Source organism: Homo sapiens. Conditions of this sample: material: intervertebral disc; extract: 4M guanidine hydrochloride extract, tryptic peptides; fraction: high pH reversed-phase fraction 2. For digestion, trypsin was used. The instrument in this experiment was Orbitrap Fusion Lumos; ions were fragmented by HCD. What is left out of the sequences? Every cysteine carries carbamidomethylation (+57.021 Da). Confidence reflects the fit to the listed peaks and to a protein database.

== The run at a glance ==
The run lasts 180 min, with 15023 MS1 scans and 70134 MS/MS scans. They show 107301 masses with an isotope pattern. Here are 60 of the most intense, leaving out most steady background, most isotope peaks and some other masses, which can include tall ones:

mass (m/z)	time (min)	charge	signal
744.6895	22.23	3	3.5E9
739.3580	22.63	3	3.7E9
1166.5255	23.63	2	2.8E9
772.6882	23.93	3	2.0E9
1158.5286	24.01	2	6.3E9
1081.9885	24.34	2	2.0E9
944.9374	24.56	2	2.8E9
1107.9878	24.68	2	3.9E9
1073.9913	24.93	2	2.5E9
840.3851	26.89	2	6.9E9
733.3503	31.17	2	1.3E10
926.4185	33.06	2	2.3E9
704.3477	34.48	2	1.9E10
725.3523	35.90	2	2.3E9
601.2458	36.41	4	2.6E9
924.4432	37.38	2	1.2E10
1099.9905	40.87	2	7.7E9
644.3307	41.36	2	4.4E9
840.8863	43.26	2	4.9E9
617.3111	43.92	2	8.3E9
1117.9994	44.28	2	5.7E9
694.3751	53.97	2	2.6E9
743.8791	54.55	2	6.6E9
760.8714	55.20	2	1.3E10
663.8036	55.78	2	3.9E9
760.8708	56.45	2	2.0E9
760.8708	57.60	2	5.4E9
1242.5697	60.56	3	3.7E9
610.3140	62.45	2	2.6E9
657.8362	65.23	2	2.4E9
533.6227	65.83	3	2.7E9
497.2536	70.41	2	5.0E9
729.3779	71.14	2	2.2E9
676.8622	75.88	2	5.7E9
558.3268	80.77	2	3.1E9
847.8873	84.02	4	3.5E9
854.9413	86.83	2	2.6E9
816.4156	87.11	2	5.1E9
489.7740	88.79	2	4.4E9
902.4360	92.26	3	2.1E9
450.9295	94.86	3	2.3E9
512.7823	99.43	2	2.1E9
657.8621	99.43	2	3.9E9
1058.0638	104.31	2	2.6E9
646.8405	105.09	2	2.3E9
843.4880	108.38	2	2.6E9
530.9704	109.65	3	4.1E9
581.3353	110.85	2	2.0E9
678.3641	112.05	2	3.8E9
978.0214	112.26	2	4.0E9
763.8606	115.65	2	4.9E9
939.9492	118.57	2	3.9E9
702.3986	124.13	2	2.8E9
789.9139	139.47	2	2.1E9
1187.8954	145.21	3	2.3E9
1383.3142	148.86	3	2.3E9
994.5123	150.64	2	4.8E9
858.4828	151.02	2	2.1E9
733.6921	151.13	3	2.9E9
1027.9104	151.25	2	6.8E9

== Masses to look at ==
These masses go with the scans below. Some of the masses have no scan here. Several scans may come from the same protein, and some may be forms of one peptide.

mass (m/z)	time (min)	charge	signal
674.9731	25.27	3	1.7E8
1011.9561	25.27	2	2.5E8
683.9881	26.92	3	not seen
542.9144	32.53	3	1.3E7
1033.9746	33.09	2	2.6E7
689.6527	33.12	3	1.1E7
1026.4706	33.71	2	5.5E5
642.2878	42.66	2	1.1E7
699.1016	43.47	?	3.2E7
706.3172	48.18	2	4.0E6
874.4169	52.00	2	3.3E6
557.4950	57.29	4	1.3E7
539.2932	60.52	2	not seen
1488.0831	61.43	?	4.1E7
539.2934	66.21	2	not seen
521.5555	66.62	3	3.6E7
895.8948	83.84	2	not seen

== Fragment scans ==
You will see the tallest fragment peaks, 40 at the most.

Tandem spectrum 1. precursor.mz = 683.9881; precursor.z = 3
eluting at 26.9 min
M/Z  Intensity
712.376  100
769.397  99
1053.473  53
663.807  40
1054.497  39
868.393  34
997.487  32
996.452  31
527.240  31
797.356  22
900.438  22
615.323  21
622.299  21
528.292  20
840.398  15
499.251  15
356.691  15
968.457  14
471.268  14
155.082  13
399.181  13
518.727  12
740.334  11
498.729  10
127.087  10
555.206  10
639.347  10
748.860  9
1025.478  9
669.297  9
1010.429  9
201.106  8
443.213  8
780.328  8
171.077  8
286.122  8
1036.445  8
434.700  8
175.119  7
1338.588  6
Peptide: [Delta:H(2)C(2)]-QGDRGEAGAQGPMGPSGPAGAR
Confidence: fairly high
Other possibilities: none
Source protein: Collagen alpha-1(II) chain (COL2A1, P02458)
Fragment matches:
ion	m/z
y1	175.119
y5	471.268
y6	528.292
y7	615.323
y8	712.376
y8 2+	356.691
y9	769.397
y10	900.438
y11	997.487
y11 2+	499.251
b1	155.082
b6	669.297
b7	740.334
b8	797.356
b8 2+	399.181
b9	868.393
b9 2+	434.700
b10	996.452
b10 2+	498.729
b11	1053.473
b11 2+	527.240
b14	1338.588
b8-NH3	780.328
b11-NH3	1036.445
b11-NH3 2+	518.727
a1	127.087
a9	840.398
a10	968.457
precursor 2+	1025.478
int. GPM	286.122

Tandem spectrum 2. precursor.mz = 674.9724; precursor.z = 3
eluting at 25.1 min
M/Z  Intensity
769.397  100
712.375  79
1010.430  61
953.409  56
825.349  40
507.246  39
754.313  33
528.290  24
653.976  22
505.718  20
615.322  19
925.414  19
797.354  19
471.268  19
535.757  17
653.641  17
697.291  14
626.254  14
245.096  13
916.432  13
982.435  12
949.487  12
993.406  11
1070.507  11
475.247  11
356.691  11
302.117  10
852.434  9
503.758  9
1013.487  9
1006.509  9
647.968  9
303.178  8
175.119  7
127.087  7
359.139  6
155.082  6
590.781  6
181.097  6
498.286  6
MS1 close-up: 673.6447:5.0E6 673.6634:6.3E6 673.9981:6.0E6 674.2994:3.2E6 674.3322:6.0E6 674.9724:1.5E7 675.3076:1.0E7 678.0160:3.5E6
Compared with scan 1, the neutral mass is about 27.05 Da lighter. Recurring here: scan 1's y1, y5, y6, y7, y8, y8 2+ and y9.
Peptide: [Gln->pyro-Glu]-QGDRGEAGAQGPM[Oxidation]GPSGPAGAR
Confidence: high
Other possibilities: none
Source protein: Collagen alpha-1(II) chain (COL2A1, P02458)
Fragment matches:
ion	m/z
y1	175.119
y3	303.178
y5	471.268
y6	528.290
y7	615.322
y8	712.375
y8 2+	356.691
y9	769.397
y10	916.432
y11	1013.487
y11 2+	507.246
y12	1070.507
y12 2+	535.757
b6	626.254
b7	697.291
b8	754.313
b9	825.349
b10	953.409
b11	1010.430
b11 2+	505.718
y10-CH4SO	852.434
y11-CH4SO	949.487
y11-CH4SO 2+	475.247
y12-CH4SO	1006.509
y12-CH4SO 2+	503.758
y13-H2O 2+	590.781
b11-NH3	993.406
a9	797.354
a10	925.414
a11	982.435
precursor-CH4SO 3+	653.641
int. GP-CO	127.087
int. GP	155.082
int. PM[Oxidation]	245.096
int. GPM[Oxidation]	302.117
int. GPM[Oxidation]G	359.139
precursor-CH4SO 3+ 13C	653.976

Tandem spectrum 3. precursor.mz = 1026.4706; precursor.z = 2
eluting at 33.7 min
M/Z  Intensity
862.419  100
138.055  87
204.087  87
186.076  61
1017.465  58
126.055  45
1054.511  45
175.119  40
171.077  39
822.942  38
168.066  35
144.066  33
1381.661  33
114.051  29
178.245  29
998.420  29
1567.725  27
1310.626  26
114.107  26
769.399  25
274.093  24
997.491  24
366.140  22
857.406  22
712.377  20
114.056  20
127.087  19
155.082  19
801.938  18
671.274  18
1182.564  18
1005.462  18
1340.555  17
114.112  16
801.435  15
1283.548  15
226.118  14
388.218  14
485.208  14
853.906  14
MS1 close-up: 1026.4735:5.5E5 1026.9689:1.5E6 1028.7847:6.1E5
Peptide: [Formyl]-QGDRGEAGAQGPMGPSGPAGAR
Confidence: very low
Other possibilities: none
Source protein: Collagen alpha-1(II) chain (COL2A1, P02458), if the peptide is right
Fragment matches:
ion	m/z
y1	175.119
y8	712.377
y9	769.399
y11	997.491
y12	1054.511
y13	1182.564
y15	1310.626
y16	1381.661
y18	1567.725
y19 2+	862.419
b4	485.208
b6	671.274
b10	998.420
b13	1283.548
b14	1340.555
y19-NH3 2+	853.906
precursor-H2O 2+	1017.465
int. GP-CO	127.087
int. GP	155.082
int. GPA	226.118

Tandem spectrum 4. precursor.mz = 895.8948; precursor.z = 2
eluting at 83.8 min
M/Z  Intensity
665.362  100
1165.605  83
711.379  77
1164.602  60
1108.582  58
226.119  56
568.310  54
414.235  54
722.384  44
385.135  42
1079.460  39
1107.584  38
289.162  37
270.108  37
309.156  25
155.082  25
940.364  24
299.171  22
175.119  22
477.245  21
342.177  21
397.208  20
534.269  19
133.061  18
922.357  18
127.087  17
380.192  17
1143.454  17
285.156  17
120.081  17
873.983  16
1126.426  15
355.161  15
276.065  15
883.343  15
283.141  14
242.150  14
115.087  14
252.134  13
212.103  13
Peptide: GEPGDDGPSGAEGPPGPQGL
Confidence: fairly high
Other possibilities: none
Source protein: Collagen alpha-1(II) chain (COL2A1, P02458)
Fragment matches:
ion	m/z
y4	414.235
y6	568.310
y7	665.362
y8	722.384
b11	940.364
b13	1126.426
y3-H2O	299.171
y4-NH3	397.208
b11-H2O	922.357
int. GPP	252.134
int. PGD	270.108
int. GPQ	283.141
int. GPPG	309.156
int. AEGP	355.161
int. PGPQ	380.192
int. PGDD	385.135
int. PPGPQ	477.245
int. PPGPQG	534.269

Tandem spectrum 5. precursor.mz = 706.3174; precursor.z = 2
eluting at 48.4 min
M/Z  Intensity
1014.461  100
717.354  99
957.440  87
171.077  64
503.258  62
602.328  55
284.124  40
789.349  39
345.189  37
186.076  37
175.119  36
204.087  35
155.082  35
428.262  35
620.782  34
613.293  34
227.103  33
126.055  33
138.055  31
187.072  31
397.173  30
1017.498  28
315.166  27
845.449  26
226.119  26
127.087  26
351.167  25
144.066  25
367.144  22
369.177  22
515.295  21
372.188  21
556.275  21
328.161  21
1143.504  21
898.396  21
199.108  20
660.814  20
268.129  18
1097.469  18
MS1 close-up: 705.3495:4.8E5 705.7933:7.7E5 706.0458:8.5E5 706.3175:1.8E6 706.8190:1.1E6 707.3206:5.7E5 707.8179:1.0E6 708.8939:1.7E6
Peptide: GEAGAQGPMGPSGPAGA
Confidence: fairly high
Other possibilities: none
Source protein: Collagen alpha-1(II) chain (COL2A1, P02458)
Fragment matches:
ion	m/z
y4	315.166
y5	372.188
y7	556.275
y8	613.293
b2	187.072
b13	1097.469

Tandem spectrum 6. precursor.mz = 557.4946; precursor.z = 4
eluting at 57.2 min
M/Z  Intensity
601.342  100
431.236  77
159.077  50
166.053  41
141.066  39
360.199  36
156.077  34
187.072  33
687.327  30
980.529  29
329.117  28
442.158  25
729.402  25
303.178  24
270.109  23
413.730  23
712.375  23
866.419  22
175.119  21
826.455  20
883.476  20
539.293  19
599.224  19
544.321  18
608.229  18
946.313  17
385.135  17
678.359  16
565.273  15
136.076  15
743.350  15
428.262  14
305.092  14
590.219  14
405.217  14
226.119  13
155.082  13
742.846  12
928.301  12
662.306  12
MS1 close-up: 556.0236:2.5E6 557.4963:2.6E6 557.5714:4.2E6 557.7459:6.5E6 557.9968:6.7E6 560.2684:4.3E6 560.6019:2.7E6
Peptide: GEPGDDGPSGAEGPPGPQGLAGQR + an aluminium ion in place of three protons (+23.958 Da) (site open)
Confidence: fairly high
Other possibilities: none
Source protein: Collagen alpha-1(II) chain (COL2A1, P02458)
Fragment matches:
ion	m/z
y1	175.119
y2	303.178
y3	360.199
y4	431.236
y5	544.321
y6	601.342
y7	729.402
y8	826.455
y8 2+	413.730
y9	883.476
y10	980.529
y11 2+	539.293
b2	187.072
y7-NH3	712.375
y8-NH3 2+	405.217
y16-H2O 2+	742.846
a2	159.077
int. PG	155.082
int. PQ	226.119
int. PGD	270.109
int. PGDD	385.135
int. PGDDG	442.158
y16-H2O 2+ 13C	743.350

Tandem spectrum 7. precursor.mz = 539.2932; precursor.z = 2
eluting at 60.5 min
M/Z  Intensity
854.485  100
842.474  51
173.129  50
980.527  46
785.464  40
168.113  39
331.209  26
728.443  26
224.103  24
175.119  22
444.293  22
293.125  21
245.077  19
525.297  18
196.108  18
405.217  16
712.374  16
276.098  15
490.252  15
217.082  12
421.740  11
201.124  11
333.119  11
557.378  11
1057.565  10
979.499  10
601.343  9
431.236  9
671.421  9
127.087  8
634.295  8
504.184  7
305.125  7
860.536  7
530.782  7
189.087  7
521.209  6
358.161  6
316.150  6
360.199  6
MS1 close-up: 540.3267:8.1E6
Against scan 6, this peptide measures about 1149.38 Da lighter. Shared peaks include that scan's y1, y3, y4, y6 and y10.
Peptide: PPGPQGLAGQR
Confidence: high
Other possibilities: none
Source protein: Collagen alpha-1(II) chain (COL2A1, P02458)
Fragment matches:
ion	m/z
y1	175.119
y3	360.199
y4	431.236
y6	601.343
y10	980.527
y7-NH3	712.374
y8-NH3 2+	405.217
precursor-NH3 2+	530.782

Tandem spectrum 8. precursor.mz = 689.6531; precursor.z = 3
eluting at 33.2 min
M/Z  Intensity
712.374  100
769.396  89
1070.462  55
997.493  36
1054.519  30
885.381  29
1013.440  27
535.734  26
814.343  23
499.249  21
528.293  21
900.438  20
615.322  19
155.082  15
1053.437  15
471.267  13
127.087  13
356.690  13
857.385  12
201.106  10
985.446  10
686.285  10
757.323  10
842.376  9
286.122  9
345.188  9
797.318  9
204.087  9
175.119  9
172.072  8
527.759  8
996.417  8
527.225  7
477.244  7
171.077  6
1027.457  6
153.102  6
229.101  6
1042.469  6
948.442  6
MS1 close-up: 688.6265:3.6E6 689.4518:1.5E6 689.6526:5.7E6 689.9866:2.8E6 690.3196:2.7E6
Relative to scan 1, this peptide measures about 16.99 Da heavier. Recurring here: scan 1's y6, y7, y8, y8 2+, y9, y10, y11 and y11 2+. Shifted by that mass: scan 1's b1 to 172.072, b6 to 686.285, b7 to 757.323, b8 to 814.343, b9 to 885.381.
Peptide: [Carbamyl]-QGDRGEAGAQGPMGPSGPAGAR
Confidence: fairly high
Other possibilities: none
Source protein: Collagen alpha-1(II) chain (COL2A1, P02458)
Fragment matches:
ion	m/z
y1	175.119
y5	471.267
y6	528.293
y7	615.322
y8	712.374
y8 2+	356.690
y9	769.396
y10	900.438
y11	997.493
y11 2+	499.249
y12	1054.519
y12 2+	527.759
y21 2+	948.442
b1	172.072
b6	686.285
b7	757.323
b8	814.343
b9	885.381
b10	1013.440
b11	1070.462
b11 2+	535.734
b8-NH3	797.318
b10-NH3	996.417
b11-NH3	1053.437
b11-NH3 2+	527.225
a9	857.385
a10	985.446
a11	1042.469
int. GP-CO	127.087
int. GP	155.082
int. PM-CO	201.106
int. PM	229.101
int. GPM	286.122

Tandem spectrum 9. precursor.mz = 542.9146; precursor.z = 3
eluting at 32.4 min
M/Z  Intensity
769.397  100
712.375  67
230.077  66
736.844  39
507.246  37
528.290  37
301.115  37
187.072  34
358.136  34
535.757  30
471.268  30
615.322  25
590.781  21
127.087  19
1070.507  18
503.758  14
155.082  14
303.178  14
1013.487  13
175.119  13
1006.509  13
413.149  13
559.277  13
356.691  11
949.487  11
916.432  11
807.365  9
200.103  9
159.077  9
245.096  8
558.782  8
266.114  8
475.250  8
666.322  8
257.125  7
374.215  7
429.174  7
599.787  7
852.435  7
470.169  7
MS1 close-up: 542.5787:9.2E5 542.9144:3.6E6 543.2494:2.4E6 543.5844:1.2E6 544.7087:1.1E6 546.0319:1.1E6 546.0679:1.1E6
Against scan 8, the neutral mass is about 440.22 Da lighter. The peaks in common include that scan's y1, y5, y6, y7, y8, y8 2+ and y9.
Peptide: [Carbamyl]-GEAGAQGPM[Oxidation]GPSGPAGAR
Confidence: medium
Other possibilities: [Carbamyl]-GEAGAQGP[Oxidation]MGPSGPAGAR - very low
The fragments leave the site open.
Source protein: Collagen alpha-1(II) chain (COL2A1, P02458)
Fragment matches (best match):
ion	m/z
y1	175.119
y3	303.178
y4	374.215
y5	471.268
y6	528.290
y7	615.322
y8	712.375
y8 2+	356.691
y9	769.397
y10	916.432
y11	1013.487
y11 2+	507.246
y12	1070.507
y12 2+	535.757
y13 2+	599.787
b2	230.077
b3	301.115
b4	358.136
b5	429.174
y10-CH4SO	852.435
y11-CH4SO	949.487
y11-CH4SO 2+	475.250
y12-CH4SO	1006.509
y12-CH4SO 2+	503.758
y13-H2O 2+	590.781
int. GP-CO	127.087
int. GP	155.082
int. AQ	200.103
int. PM[Oxidation]	245.096
int. GAQ	257.125

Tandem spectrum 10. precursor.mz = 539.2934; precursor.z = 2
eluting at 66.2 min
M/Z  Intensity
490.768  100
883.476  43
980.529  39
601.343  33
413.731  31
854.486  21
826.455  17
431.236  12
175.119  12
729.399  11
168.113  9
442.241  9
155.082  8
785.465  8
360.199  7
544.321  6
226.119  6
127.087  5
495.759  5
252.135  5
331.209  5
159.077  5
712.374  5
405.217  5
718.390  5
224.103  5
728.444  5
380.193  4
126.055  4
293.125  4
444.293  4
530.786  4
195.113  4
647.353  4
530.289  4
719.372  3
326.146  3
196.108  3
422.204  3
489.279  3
The same precursor as scan 7, but 6 min later. Shared peaks include scan 7's y1, y3, y4, y6 and y10.
Peptide: PPGPQGLAGQR
Confidence: high
Other possibilities: none
Source protein: Collagen alpha-1(II) chain (COL2A1, P02458)
Fragment matches:
ion	m/z
y1	175.119
y3	360.199
y4	431.236
y5	544.321
y6	601.343
y7	729.399
y8	826.455
y8 2+	413.731
y9	883.476
y9 2+	442.241
y10	980.529
y10 2+	490.768
b2	195.113
b3	252.135
b7	647.353
b8	718.390
y7-NH3	712.374
y8-NH3 2+	405.217
precursor-H2O 2+	530.289
precursor-NH3 2+	530.786
int. PG-CO	127.087
int. PG	155.082
int. PQ	226.119
int. PGPQ	380.193

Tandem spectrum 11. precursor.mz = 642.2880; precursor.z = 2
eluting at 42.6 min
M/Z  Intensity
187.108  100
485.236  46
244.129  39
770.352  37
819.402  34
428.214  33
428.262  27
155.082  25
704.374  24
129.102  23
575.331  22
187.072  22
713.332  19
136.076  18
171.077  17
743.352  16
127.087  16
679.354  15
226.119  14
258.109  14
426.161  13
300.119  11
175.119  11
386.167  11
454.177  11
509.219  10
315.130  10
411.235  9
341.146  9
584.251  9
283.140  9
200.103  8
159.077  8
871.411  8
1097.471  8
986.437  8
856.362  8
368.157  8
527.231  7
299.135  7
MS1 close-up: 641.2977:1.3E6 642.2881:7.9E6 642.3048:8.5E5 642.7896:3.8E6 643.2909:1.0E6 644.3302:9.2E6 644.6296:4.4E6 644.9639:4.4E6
Against scan 5, this peptide measures about 128.06 Da lighter. Shared peaks include that scan's b2 and b13. Moved by the same mass: that scan's y4 to 187.108 (y2 here), y5 to 244.129 (y3 here), y7 to 428.214 (y5 here), y8 to 485.236 (y6 here).
Peptide: GEAGAQGPMGPSGPA
Confidence: high
Other possibilities: none
Source protein: Collagen alpha-1(II) chain (COL2A1, P02458)
Fragment matches:
ion	m/z
y2	187.108
y3	244.129
y5	428.214
y6	485.236
y8	713.332
y9	770.352
b2	187.072
b3	258.109
b4	315.130
b5	386.167
b10	856.362
b13	1097.471
y3-H2O	226.119
b5-H2O	368.157
a2	159.077
int. GP-CO	127.087
int. GP	155.082
int. AQ	200.103
int. QGP	283.140
int. GPSG	299.135
int. PMGPSG	527.231

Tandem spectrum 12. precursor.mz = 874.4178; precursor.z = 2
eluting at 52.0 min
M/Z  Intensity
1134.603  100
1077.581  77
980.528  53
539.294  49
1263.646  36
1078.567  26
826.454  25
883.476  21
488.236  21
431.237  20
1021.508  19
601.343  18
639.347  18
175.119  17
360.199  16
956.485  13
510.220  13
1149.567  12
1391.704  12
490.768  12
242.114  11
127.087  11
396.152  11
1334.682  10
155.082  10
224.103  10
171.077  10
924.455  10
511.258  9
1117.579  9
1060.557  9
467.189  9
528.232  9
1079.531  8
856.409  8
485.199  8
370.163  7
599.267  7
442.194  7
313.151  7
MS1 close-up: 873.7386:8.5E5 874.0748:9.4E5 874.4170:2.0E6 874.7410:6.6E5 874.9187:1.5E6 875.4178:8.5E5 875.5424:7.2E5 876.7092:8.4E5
Compared with scan 10, the neutral mass is about 670.25 Da heavier. Shared peaks include that scan's y1, y3, y4, y6, y8, y9, y10 and y10 2+.
Peptide: DGPSGAEGPPGPQGLAGQR
Confidence: high
Other possibilities: none
Source protein: Collagen alpha-1(II) chain (COL2A1, P02458)
Fragment matches:
ion	m/z
y1	175.119
y3	360.199
y4	431.237
y6	601.343
y8	826.454
y9	883.476
y10	980.528
y10 2+	490.768
y11	1077.581
y11 2+	539.294
y12	1134.603
y13	1263.646
y14	1334.682
y15	1391.704
b6	485.199
y11-NH3	1060.557
y12-NH3	1117.579
b5-H2O	396.152
b6-H2O	467.189
a3	242.114
int. GP-CO	127.087
int. GP	155.082
int. PSGA	313.151
int. PSGAE	442.194

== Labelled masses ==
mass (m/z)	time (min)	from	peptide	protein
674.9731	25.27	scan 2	[Gln->pyro-Glu]-QGDRGEAGAQGPM[Oxidation]GPSGPAGAR	COL2A1
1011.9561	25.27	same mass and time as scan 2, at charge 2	[Gln->pyro-Glu]-QGDRGEAGAQGPM[Oxidation]GPSGPAGAR	COL2A1
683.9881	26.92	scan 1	[Delta:H(2)C(2)]-QGDRGEAGAQGPMGPSGPAGAR	COL2A1
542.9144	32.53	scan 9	[Carbamyl]-GEAGAQGPM[Oxidation]GPSGPAGAR (site uncertain)	COL2A1
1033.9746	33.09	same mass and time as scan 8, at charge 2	[Carbamyl]-QGDRGEAGAQGPMGPSGPAGAR	COL2A1
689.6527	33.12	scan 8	[Carbamyl]-QGDRGEAGAQGPMGPSGPAGAR	COL2A1
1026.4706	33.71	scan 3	[Formyl]-QGDRGEAGAQGPMGPSGPAGAR (only a guess)	COL2A1, if the peptide is right
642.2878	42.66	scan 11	GEAGAQGPMGPSGPA	COL2A1
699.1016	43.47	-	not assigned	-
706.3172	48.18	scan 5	GEAGAQGPMGPSGPAGA	COL2A1
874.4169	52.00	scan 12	DGPSGAEGPPGPQGLAGQR	COL2A1
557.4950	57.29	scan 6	GEPGDDGPSGAEGPPGPQGLAGQR plus an aluminium ion in place of three protons (+23.958 Da), site not determined	COL2A1
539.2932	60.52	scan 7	PPGPQGLAGQR	COL2A1
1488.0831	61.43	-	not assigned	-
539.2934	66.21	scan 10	PPGPQGLAGQR	COL2A1
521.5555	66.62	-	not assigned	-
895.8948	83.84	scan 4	GEPGDDGPSGAEGPPGPQGL	COL2A1

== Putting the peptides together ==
- Scans 1, 2, 4, 5, 6, 7, 8, 9, 10, 11 and 12: 8 peptides of Collagen alpha-1(II) chain (COL2A1, P02458). These scans cover residues 957-980 and 1085-1106 of its 1487 residues. Scan 3 may belong here too.